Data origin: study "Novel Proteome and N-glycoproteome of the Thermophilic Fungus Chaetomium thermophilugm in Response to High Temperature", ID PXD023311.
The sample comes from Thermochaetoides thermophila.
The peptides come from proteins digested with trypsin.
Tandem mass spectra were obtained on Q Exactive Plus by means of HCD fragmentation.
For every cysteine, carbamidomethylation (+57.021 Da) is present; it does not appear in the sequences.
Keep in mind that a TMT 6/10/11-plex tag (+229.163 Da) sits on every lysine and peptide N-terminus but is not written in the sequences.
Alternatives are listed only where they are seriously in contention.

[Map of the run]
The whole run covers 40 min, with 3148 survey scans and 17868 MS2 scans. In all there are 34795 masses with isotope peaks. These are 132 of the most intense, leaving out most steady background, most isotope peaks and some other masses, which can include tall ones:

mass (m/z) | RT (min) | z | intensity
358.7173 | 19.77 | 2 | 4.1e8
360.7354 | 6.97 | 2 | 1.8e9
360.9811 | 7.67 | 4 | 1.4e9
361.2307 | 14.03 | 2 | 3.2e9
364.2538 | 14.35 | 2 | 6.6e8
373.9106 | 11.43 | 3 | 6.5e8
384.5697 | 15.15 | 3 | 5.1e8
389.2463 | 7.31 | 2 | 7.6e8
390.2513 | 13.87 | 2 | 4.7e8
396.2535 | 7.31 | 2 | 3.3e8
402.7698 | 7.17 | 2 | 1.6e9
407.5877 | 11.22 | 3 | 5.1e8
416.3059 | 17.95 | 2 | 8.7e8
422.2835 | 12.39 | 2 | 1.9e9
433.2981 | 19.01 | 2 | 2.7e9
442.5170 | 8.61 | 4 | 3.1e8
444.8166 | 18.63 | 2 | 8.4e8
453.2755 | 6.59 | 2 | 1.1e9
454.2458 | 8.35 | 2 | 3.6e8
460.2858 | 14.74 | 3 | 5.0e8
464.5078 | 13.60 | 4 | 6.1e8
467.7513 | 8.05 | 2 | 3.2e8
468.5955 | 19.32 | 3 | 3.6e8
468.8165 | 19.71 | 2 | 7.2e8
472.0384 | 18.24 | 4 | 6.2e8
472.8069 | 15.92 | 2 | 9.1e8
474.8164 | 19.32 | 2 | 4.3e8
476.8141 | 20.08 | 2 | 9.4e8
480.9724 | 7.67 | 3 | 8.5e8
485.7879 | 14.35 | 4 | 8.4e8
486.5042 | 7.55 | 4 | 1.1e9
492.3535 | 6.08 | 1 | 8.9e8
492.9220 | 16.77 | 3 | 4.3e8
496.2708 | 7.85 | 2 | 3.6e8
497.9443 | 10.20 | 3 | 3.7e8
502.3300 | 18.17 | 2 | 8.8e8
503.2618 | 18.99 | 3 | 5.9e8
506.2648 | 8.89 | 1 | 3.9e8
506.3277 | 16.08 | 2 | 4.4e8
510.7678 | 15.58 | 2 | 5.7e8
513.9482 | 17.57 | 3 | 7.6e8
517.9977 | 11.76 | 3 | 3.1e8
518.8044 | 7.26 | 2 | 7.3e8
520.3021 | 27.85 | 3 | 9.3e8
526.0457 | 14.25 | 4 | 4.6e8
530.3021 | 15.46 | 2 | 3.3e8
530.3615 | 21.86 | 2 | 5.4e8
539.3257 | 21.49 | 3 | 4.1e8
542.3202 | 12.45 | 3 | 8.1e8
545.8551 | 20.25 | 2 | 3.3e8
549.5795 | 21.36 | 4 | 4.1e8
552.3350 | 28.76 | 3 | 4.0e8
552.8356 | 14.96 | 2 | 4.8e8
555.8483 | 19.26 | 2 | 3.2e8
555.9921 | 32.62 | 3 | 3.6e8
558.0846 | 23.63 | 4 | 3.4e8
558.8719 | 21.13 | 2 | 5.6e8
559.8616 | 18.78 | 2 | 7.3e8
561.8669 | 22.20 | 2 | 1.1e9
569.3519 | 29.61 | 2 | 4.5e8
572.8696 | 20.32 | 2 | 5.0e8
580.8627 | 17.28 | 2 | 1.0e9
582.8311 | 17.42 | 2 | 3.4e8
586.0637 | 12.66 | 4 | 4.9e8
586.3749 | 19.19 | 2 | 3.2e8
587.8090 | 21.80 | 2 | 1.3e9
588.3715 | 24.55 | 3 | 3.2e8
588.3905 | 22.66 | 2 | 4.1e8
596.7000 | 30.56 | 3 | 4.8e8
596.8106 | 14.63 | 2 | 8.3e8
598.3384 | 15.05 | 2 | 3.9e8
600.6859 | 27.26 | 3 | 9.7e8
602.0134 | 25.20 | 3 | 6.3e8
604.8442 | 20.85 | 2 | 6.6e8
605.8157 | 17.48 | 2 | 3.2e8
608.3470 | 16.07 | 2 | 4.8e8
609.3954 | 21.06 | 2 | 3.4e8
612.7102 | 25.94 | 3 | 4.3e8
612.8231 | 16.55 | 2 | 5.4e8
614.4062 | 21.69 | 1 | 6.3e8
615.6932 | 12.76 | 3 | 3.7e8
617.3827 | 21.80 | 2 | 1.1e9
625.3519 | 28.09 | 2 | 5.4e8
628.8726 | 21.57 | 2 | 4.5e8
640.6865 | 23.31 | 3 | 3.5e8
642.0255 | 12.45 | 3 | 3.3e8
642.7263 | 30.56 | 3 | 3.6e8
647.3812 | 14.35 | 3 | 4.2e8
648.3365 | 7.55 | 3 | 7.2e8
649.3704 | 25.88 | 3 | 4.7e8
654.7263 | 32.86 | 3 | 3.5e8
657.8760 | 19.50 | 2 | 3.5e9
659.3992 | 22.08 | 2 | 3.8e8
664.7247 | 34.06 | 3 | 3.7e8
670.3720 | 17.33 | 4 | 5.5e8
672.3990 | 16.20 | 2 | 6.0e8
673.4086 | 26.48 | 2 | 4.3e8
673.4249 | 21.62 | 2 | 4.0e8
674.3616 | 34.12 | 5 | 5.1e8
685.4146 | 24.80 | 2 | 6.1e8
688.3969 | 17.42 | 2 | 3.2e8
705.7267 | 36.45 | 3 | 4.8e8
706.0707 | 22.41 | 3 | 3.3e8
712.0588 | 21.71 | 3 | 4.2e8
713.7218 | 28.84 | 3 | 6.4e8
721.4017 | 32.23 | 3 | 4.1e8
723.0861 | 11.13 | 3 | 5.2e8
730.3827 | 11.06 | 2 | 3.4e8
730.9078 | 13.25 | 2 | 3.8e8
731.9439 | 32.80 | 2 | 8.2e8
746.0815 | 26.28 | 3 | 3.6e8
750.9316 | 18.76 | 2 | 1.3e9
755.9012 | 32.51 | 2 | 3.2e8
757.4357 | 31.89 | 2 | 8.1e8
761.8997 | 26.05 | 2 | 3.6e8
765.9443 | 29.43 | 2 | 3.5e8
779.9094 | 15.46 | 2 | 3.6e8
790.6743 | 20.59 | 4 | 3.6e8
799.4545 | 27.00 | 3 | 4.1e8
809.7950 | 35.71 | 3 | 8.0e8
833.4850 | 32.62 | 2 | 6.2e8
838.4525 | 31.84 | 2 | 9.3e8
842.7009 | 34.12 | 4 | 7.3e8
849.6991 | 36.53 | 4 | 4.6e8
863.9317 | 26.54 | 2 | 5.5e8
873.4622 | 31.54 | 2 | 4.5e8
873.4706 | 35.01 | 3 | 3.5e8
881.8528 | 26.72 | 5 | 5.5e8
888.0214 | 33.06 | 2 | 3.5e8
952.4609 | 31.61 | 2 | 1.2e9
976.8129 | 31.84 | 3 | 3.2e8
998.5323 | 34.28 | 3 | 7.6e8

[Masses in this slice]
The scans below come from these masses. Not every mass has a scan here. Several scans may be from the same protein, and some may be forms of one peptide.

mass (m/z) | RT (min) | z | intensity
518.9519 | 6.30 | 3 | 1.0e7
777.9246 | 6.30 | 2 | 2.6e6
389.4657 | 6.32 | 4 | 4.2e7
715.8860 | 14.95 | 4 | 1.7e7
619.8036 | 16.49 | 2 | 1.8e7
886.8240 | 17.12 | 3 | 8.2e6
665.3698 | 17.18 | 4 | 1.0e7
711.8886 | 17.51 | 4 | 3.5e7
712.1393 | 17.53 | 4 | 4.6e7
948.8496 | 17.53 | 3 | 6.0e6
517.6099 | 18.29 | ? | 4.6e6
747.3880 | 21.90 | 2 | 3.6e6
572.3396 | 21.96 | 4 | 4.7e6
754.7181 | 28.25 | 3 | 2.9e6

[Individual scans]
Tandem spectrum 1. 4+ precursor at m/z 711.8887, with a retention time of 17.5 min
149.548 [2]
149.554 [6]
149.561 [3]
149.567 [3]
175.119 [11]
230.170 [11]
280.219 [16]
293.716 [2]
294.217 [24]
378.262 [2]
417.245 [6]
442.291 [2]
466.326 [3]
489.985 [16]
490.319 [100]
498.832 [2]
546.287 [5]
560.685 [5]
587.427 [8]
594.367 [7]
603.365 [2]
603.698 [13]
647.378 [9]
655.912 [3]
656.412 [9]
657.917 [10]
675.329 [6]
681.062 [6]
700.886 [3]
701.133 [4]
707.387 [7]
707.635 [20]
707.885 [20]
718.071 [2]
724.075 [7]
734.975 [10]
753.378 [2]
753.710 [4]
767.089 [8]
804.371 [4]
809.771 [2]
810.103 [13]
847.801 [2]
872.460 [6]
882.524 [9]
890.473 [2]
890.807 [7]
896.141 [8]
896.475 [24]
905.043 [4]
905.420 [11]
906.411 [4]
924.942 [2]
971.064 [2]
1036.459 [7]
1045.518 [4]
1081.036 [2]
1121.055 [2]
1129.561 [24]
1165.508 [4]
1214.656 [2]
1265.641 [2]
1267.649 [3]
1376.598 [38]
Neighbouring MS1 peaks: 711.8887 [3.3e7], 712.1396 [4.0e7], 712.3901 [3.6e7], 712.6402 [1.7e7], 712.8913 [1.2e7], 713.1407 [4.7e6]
Candidate: KPAGALKDPNEMTEEELER (almost certain)
Protein: MIF4G domain-containing protein (CTHT_0071550, G0SFP0, Chaetomium thermophilum)
Explained peaks:
b8³⁺ 490.319
y11 1376.598
y18²⁺ 1129.561
b1²⁺ 294.217
precursor-NH3⁴⁺ M+1 707.885
precursor-NH3⁴⁺ 707.635
b16³⁺ 810.103
b11³⁺ 603.698
y1 175.119
whole tag 230.170
y7 905.420
b8²⁺ 734.975
b12³⁺ 647.378
b1 587.427
b15³⁺ 767.089
precursor-H2O⁴⁺ 707.387
b18³⁺ 890.807
y8 1036.459
b14³⁺ 724.075
y5 675.329
b13³⁺ 681.062
y3 417.245
y4 546.287
b10³⁺ 560.685
y6 804.371
y16²⁺ 1045.518
y18³⁺ M+1 753.710
y9 1165.508
b11²⁺ 905.043
y18-NH3²⁺ 1121.055
b5²⁺ 442.291
b16²⁺ 1214.656
y17²⁺ 1081.036
b17³⁺ 847.801
b6²⁺ 498.832
y13²⁺ 924.942
b3²⁺ 378.262
y18³⁺ 753.378

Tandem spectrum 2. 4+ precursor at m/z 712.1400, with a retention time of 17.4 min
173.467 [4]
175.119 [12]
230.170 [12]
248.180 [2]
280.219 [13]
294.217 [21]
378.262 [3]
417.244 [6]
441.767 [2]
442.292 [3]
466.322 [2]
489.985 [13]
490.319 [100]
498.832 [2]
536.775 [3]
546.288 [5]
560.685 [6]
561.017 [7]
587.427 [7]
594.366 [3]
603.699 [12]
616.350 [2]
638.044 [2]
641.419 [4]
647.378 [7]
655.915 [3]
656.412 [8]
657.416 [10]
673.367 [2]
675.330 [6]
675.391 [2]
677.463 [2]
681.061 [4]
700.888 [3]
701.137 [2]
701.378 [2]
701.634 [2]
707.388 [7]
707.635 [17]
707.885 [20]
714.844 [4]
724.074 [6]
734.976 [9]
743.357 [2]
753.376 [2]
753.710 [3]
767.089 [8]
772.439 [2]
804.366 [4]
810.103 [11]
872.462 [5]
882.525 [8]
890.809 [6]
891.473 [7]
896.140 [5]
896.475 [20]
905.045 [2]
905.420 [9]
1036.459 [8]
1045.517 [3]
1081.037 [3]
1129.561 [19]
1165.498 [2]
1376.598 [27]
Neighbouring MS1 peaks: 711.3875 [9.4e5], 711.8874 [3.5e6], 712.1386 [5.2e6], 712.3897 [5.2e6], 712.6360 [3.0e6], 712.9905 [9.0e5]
Candidate: KPAGALKDPNEMTEEELER selected as M+1 (almost certain)
Protein: MIF4G domain-containing protein (CTHT_0071550, G0SFP0, Chaetomium thermophilum)
Explained peaks:
b8³⁺ 490.319
y11 1376.598
b1²⁺ 294.217
precursor-NH3⁴⁺ M+1 707.885
y18²⁺ 1129.561
precursor-NH3⁴⁺ 707.635
y1 175.119
b11³⁺ 603.699
whole tag 230.170
b16³⁺ 810.103
int. ALKD 657.416
b8²⁺ 734.976
y7 905.420
b15³⁺ 767.089
y8 1036.459
b1 587.427
b10³⁺ M+1 561.017
b12³⁺ 647.378
precursor-H2O⁴⁺ 707.388
b10³⁺ 560.685
b14³⁺ 724.074
y5 675.330
b18³⁺ 890.809
y3 417.244
y4 546.288
b13³⁺ 681.061
y6 804.366
y18³⁺ M+1 753.710
b3²⁺ 378.262
y16²⁺ 1045.517
b5²⁺ 442.292
y17²⁺ 1081.037
y9 1165.498
b6²⁺ 498.832
b11²⁺ 905.045
b7²⁺ 677.463
y18³⁺ 753.376

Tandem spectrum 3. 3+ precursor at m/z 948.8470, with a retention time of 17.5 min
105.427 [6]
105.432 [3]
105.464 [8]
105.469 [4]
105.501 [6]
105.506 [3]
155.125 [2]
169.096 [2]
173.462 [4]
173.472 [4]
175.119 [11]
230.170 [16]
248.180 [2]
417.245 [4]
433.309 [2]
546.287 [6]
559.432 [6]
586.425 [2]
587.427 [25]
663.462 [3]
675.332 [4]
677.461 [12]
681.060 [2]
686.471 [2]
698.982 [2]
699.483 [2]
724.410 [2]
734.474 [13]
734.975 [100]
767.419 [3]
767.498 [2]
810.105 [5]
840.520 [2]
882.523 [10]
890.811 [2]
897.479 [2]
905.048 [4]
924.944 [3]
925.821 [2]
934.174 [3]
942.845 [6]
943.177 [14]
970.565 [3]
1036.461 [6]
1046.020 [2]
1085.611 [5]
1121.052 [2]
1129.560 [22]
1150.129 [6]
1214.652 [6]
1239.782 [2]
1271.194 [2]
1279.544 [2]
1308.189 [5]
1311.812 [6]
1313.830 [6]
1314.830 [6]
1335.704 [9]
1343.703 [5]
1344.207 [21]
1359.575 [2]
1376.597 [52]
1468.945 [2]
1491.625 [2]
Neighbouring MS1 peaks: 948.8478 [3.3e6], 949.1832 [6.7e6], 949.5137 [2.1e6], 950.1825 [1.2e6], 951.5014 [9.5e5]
The same neutral mass as scan 1, in a different charge state and at about the same time. Shared peaks include that scan's y1, y3, y4, y5, y8, y11, y13²⁺ and y18²⁺.
Candidate: KPAGALKDPNEMTEEELER (almost certain)
Protein: MIF4G domain-containing protein (CTHT_0071550, G0SFP0, Chaetomium thermophilum)
Explained peaks:
b8²⁺ 734.975
y11 1376.597
b1 587.427
y18²⁺ 1129.560
whole tag 230.170
precursor-NH3³⁺ 943.177
b7²⁺ 677.461
y1 175.119
b18²⁺ 1335.704
precursor-H2O³⁺ 942.845
b16²⁺ 1214.652
a1 559.432
b15²⁺ 1150.129
y8 1036.461
y4 546.287
b14²⁺ 1085.611
y3 417.245
y5 675.332
b11²⁺ 905.048
y13²⁺ 924.944
b12²⁺ 970.565
int. PA 169.096
y18-NH3²⁺ 1121.052
b8 1468.945
y10 1279.544
b10²⁺ 840.520
y11-NH3 1359.575
y12 1491.625
int. PAGALK 767.498
b17²⁺ 1271.194

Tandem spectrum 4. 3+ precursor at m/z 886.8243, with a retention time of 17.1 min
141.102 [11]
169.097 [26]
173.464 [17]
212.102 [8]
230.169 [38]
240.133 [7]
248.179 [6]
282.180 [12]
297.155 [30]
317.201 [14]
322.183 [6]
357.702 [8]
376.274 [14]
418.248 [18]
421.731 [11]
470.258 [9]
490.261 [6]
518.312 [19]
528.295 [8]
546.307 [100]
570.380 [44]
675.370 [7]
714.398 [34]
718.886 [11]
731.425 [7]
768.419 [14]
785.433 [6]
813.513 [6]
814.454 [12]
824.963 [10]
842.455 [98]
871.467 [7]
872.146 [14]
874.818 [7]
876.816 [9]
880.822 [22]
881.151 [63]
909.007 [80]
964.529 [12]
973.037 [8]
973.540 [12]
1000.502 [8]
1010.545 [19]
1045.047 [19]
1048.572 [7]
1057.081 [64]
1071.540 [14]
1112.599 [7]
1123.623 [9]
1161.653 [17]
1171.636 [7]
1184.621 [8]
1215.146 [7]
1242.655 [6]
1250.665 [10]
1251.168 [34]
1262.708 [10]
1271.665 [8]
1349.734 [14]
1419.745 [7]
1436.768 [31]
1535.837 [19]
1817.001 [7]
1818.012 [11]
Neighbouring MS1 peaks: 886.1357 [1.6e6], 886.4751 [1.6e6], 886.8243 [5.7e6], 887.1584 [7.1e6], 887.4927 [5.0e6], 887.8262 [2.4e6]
Candidate: STQPAQPAIVSSTSNFSRPPK (almost certain)
Protein: MIF4G domain-containing protein (CTHT_0071550, G0SFP0, Chaetomium thermophilum)
Explained peaks:
b3 546.307
b6 842.455
y15²⁺ 909.007
y18²⁺ 1057.081
precursor-NH3³⁺ 881.151
y3 570.380
whole tag 230.169
b5 714.398
y11 1436.768
int. QPA 297.155
int. PA 169.097
precursor-H2O³⁺ 880.822
a3 518.312
b8 1010.545
b18²⁺ 1045.047
y12 1535.837
b2 418.248
y8 1161.653
y1 376.274
y10 1349.734
y12²⁺ 768.419
b1 317.201
y16²⁺ M+1 973.540
a6 814.454
int. PAI 282.180
y16-NH3²⁺ 964.529
y11²⁺ 718.886
int. PA-CO 141.102
y15 M+1 1818.012
y9 1262.708
y13²⁺ 824.963
b9 1123.623
y16²⁺ 973.037
b3-H2O 528.295
y19-NH3²⁺ 1112.599
y18-NH3²⁺ 1048.572
y15 1817.001
y10²⁺ 675.370
y11-NH3 1419.745
y20²⁺ 1171.636
y5 813.513

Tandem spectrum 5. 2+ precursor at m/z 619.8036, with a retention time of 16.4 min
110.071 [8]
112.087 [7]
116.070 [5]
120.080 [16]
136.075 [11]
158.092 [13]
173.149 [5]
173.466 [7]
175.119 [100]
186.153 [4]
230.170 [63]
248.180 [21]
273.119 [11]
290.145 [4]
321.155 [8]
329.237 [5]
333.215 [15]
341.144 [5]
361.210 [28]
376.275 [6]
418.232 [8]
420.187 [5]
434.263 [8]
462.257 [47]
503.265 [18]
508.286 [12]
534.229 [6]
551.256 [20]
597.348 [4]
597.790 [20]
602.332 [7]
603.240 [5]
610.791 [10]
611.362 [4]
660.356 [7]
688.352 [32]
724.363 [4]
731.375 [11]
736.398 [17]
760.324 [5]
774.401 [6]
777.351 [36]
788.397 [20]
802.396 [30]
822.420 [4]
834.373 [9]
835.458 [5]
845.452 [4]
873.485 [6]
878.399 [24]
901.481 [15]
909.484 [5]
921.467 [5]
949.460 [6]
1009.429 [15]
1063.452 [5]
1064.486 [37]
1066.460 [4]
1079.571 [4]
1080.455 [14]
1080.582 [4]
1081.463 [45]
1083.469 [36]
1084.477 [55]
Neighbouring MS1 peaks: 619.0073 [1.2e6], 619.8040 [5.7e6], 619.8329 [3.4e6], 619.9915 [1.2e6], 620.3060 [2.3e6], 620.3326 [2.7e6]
Candidate: MTPENFDR (almost certain)
Protein: MIF4G domain-containing protein (CTHT_0071550, G0SFP0, Chaetomium thermophilum)
Explained peaks:
y1 175.119
whole tag 230.170
b2 462.257
b7 1064.486
y6 777.351
b4 688.352
b5 802.396
b1 361.210
y7 878.399
y4 551.256
immonium F 120.080
a1 333.215
y1-NH3 158.092
y2-NH3 273.119
a2 434.263
immonium R-NH3 112.087
a4 660.356
b6 949.460
y4-NH3 534.229
a5 774.401
y6-NH3 760.324
int. PENFD 603.240
y3-NH3 420.187
int. PEN 341.144
a6 921.467
y2 290.145

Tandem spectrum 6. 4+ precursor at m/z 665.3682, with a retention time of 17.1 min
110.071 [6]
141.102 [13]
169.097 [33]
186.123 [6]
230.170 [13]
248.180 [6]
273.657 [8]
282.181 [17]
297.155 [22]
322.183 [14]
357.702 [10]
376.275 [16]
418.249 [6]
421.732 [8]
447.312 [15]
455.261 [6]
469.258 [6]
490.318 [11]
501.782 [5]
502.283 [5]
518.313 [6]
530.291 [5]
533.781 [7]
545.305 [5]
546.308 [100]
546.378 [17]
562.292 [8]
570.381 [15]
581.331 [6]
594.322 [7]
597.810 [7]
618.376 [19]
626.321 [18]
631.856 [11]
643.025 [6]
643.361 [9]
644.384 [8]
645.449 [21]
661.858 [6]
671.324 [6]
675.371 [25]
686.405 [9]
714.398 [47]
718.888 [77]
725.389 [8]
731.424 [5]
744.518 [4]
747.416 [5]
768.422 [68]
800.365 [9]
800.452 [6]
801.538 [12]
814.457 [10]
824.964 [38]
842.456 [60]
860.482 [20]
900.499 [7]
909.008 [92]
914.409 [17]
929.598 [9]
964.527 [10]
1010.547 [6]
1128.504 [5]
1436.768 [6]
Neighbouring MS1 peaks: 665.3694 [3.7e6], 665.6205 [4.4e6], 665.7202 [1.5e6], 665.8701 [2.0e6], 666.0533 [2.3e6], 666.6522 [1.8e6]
The same neutral mass as scan 4, at another charge and at about the same time. Shared peaks include that scan's y1, y3, y10²⁺, y11, y11²⁺, y12²⁺, y13²⁺ and y15²⁺.
Candidate: STQPAQPAIVSSTSNFSRPPK (almost certain)
Protein: MIF4G domain-containing protein (CTHT_0071550, G0SFP0, Chaetomium thermophilum)
Explained peaks:
b3 546.308
y15²⁺ 909.008
y11²⁺ 718.888
y12²⁺ 768.422
b6 842.456
b5 714.398
y13²⁺ 824.964
int. PA 169.097
y10²⁺ 675.371
int. QPA 297.155
y14²⁺ 860.482
int. PAI 282.181
y1 376.275
y3 570.381
int. PA-CO 141.102
whole tag 230.170
y9²⁺ 631.856
y16-NH3²⁺ 964.527
a6 814.457
a5 686.405
b4 643.361
y15-NH3²⁺ 900.499
b8 1010.547
a3 518.313
y8²⁺ 581.331
y11 1436.768
b2 418.249
Likely interfering peptide: M[+15.9949]PLVGGHEGAGVVVAK/3 at m/z 665.72, with y2 447.312, y3 546.378, y4 645.449, y5 744.518, b6 800.452, y6 801.538, y8 929.598

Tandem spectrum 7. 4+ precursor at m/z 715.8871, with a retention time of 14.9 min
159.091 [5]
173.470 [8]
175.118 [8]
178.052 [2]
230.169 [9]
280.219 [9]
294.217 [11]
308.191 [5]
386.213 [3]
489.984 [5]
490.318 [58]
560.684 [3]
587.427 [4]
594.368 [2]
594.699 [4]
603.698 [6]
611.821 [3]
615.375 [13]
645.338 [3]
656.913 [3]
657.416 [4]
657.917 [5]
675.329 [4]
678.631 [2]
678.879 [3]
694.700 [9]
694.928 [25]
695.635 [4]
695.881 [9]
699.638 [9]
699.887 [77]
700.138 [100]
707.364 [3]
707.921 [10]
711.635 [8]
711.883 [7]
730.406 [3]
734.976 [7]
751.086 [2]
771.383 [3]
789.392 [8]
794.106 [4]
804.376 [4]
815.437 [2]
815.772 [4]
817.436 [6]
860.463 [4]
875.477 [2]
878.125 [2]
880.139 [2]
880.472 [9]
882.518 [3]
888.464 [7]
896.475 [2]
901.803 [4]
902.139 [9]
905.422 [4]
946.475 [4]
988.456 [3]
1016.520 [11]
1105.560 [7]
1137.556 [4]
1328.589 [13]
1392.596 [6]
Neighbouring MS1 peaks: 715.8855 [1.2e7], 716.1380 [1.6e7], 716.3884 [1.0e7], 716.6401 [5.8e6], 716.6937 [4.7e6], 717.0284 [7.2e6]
Against scan 1, the neutral mass is about 15.99 Da heavier. The peaks in common include that scan's b8²⁺, b8³⁺, b10³⁺, b11³⁺, y1, y5, y6 and y7. Moved by the same mass, divided by the ion's charge: scan 1's b16³⁺ to 815.437, y11 to 1392.596, y18²⁺ to 1137.556.
Candidate: KPAGALKDPNEM[+15.9949]TEEELER (almost certain)
Protein: MIF4G domain-containing protein (CTHT_0071550, G0SFP0, Chaetomium thermophilum)
Explained peaks:
precursor-CH4SO⁴⁺ M+1 700.138
precursor-CH4SO⁴⁺ 699.887
b8³⁺ 490.318
y11-CH4SO 1328.589
b1²⁺ 294.217
whole tag 230.169
y1 175.118
precursor-NH3⁴⁺ 711.635
precursor-NH3⁴⁺ M+1 711.883
b8²⁺ 734.976
y18-CH4SO²⁺ 1105.560
y11 1392.596
b11³⁺ 603.698
b1 587.427
int. ALKD 657.416
y7 905.422
y6 804.376
y5 675.329
b16³⁺ M+1 815.772
y18²⁺ 1137.556
y8-CH4SO 988.456
b10³⁺ 560.684
b16³⁺ 815.437

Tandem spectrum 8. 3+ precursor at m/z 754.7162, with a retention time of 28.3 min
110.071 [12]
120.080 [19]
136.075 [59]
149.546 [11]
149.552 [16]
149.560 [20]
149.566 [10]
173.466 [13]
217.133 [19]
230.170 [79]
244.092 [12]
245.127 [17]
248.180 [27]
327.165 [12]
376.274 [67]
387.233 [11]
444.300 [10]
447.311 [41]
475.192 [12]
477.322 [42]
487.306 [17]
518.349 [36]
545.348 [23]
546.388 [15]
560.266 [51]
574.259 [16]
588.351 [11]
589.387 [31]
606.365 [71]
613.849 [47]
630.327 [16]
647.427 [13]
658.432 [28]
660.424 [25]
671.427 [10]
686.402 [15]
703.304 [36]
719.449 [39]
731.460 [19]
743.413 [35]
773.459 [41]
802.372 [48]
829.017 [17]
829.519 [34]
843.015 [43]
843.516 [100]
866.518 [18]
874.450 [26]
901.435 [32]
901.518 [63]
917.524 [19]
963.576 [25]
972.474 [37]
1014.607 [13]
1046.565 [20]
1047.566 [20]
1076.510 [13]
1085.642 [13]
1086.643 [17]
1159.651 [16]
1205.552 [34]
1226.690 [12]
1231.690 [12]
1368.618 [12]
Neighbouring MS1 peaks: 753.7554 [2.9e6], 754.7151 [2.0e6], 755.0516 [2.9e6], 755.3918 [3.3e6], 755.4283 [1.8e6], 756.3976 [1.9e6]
Candidate: GEVDLMSDEYYAAAAAK (almost certain)
Protein: MIF4G domain-containing protein (CTHT_0071550, G0SFP0, Chaetomium thermophilum)
Explained peaks:
whole tag 230.170
y1 376.274
immonium Y 136.075
y2 447.311
y3 518.349
b5 743.413
b9 1205.552
y4 589.387
b6 874.450
y5 660.424
y6 731.460
a3 487.306
b4 630.327
b8 1076.510
b10 1368.618

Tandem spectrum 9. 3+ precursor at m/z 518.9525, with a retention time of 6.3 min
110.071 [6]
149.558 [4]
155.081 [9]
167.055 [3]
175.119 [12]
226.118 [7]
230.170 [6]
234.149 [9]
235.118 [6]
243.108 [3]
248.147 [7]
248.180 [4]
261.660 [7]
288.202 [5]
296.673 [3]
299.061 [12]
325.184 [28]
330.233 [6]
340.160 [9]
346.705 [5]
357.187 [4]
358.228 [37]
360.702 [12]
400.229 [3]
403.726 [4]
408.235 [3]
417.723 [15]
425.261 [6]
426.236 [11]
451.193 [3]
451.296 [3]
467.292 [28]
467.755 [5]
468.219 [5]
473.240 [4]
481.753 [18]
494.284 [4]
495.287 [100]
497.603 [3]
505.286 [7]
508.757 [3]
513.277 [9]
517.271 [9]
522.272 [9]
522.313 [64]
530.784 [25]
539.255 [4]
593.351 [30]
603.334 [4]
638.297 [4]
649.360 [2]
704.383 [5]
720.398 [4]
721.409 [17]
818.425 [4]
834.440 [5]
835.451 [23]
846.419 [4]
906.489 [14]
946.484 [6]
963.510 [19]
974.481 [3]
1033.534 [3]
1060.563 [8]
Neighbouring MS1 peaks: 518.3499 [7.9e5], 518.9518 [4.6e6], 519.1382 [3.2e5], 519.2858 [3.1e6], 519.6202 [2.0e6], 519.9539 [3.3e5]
Candidate: QHPGANQAPHLR (almost certain)
Protein: MIF4G domain-containing protein (CTHT_0071550, G0SFP0, Chaetomium thermophilum)
Explained peaks:
b2 495.287
y4 522.313
b1 358.228
y5 593.351
a2 467.292
b4²⁺ 325.184
y10²⁺ 530.784
y7 835.451
y9 963.510
b7²⁺ 481.753
y6 721.409
b6²⁺ 417.723
y8 906.489
y1 175.119
b5²⁺ 360.702
int. PG 155.081
precursor-NH3³⁺ 513.277
y10-NH3²⁺ 522.272
b8²⁺ 517.271
int. PGAN 340.160
y10 1060.563
b2²⁺ 248.147
y4-NH3 505.286
y4²⁺ 261.660
int. PGA 226.118
immonium H 110.071
y3 425.261
whole tag 230.170
y9-NH3 946.484
a1 330.233
int. HP 235.118
b6 834.440
y2 288.202
y6-NH3 704.383
int. PGANQ 468.219
y7-NH3 818.425
b7-NH3²⁺ 473.240
int. PGANQA 539.255
b5 720.398
b8 1033.534
int. NQ 243.108
b8-NH3²⁺ 508.757
y3-NH3 408.235
b3²⁺ 296.673
b4 649.360

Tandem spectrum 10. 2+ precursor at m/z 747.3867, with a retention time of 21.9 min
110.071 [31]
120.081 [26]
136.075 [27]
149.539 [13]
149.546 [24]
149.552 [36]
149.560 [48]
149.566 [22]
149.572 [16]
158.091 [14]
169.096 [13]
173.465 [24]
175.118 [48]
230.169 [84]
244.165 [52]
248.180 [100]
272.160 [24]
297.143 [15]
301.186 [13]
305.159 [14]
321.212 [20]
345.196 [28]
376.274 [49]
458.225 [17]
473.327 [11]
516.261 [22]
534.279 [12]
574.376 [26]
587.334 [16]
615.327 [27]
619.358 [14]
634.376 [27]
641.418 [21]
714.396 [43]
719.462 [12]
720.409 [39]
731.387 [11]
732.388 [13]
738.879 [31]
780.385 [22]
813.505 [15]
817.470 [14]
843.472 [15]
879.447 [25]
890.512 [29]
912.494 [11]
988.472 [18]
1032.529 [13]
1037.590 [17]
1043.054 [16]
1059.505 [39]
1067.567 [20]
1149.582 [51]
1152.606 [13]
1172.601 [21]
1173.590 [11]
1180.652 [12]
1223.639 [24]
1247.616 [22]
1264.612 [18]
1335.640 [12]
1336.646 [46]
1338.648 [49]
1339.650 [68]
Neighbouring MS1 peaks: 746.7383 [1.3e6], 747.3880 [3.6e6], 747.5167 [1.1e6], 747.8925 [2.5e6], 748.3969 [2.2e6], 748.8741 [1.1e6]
Candidate: N[+0.9840]GNVVCGGALFR (almost certain)
Protein: MIF4G domain-containing protein (CTHT_0071550, G0SFP0, Chaetomium thermophilum)
Explained peaks:
whole tag 230.169
y11 1149.582
y1 175.118
b5 714.396
b9 1059.505
precursor-NH3²⁺ 738.879
b1 345.196
b4 615.327
immonium F 120.081
y8 879.447
b3 516.261
y7 780.385
b10 1172.601
b8 988.472
a4 587.334
y1-NH3 158.091
y2-NH3 305.159

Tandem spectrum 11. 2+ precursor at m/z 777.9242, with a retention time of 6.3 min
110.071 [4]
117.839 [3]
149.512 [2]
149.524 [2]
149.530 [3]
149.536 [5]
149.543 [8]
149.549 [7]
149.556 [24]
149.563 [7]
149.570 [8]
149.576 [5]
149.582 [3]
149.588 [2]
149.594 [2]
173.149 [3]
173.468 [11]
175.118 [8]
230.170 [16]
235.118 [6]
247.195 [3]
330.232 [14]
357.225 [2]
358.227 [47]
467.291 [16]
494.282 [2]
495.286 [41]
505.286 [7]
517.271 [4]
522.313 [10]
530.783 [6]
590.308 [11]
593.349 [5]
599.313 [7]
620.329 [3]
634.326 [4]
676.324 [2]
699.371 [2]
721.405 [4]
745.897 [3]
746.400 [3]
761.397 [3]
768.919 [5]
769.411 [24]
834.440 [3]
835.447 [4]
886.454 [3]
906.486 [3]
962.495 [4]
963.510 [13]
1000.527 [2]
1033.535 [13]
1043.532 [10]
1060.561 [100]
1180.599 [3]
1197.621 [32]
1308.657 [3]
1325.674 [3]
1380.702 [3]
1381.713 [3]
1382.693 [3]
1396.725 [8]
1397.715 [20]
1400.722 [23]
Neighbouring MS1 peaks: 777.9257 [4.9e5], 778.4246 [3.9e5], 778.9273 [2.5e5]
The same neutral mass as scan 9, in a different charge state and at about the same time. The peaks in common include scan 9's y4, y5, y6, y7, y8, y9, y10 and y10²⁺.
Candidate: QHPGANQAPHLR (almost certain)
Protein: MIF4G domain-containing protein (CTHT_0071550, G0SFP0, Chaetomium thermophilum)
Explained peaks:
y10 1060.561
b1 358.227
b2 495.286
y11 1197.621
precursor-NH3²⁺ 769.411
a2 467.291
whole tag 230.170
a1 330.232
y9 963.510
b8 1033.535
y10-NH3 1043.532
y4 522.313
y1 175.118
y4-NH3 505.286
y11²⁺ 599.313
y10²⁺ 530.783
int. HP 235.118
y5 593.349
precursor-H2O²⁺ 768.919
y7 835.447
immonium H 110.071
b8²⁺ 517.271
b7 962.495
y6 721.405
b10²⁺ 634.326
y8 906.486
b6 834.440
y11-NH3 1180.599

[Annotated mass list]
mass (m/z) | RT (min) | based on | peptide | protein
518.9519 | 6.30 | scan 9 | QHPGANQAPHLR | MIF4G domain-containing protein (G0SFP0)
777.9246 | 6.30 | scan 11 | QHPGANQAPHLR | MIF4G domain-containing protein (G0SFP0)
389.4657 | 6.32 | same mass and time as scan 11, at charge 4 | QHPGANQAPHLR | MIF4G domain-containing protein (G0SFP0)
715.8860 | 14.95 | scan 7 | KPAGALKDPNEM[+15.9949]TEEELER | MIF4G domain-containing protein (G0SFP0)
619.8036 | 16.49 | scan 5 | MTPENFDR | MIF4G domain-containing protein (G0SFP0)
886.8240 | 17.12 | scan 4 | STQPAQPAIVSSTSNFSRPPK | MIF4G domain-containing protein (G0SFP0)
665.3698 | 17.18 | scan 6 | STQPAQPAIVSSTSNFSRPPK | MIF4G domain-containing protein (G0SFP0)
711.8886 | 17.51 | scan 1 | KPAGALKDPNEMTEEELER | MIF4G domain-containing protein (G0SFP0)
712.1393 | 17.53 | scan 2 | KPAGALKDPNEMTEEELER selected as M+1 | MIF4G domain-containing protein (G0SFP0)
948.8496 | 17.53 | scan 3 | KPAGALKDPNEMTEEELER | MIF4G domain-containing protein (G0SFP0)
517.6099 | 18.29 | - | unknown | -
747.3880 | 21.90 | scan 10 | N[+0.9840]GNVVCGGALFR | MIF4G domain-containing protein (G0SFP0)
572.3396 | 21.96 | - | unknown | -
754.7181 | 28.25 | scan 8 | GEVDLMSDEYYAAAAAK | MIF4G domain-containing protein (G0SFP0)

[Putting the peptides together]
- Scans 1, 2, 3, 4, 5, 6, 7, 8, 9, 10 and 11: 6 peptides of MIF4G domain-containing protein (CTHT_0071550, G0SFP0, Chaetomium thermophilum). These scans cover residues 199-210, 543-563, 792-810, 1203-1210, 1276-1287 and 1312-1328 of its 1608 residues.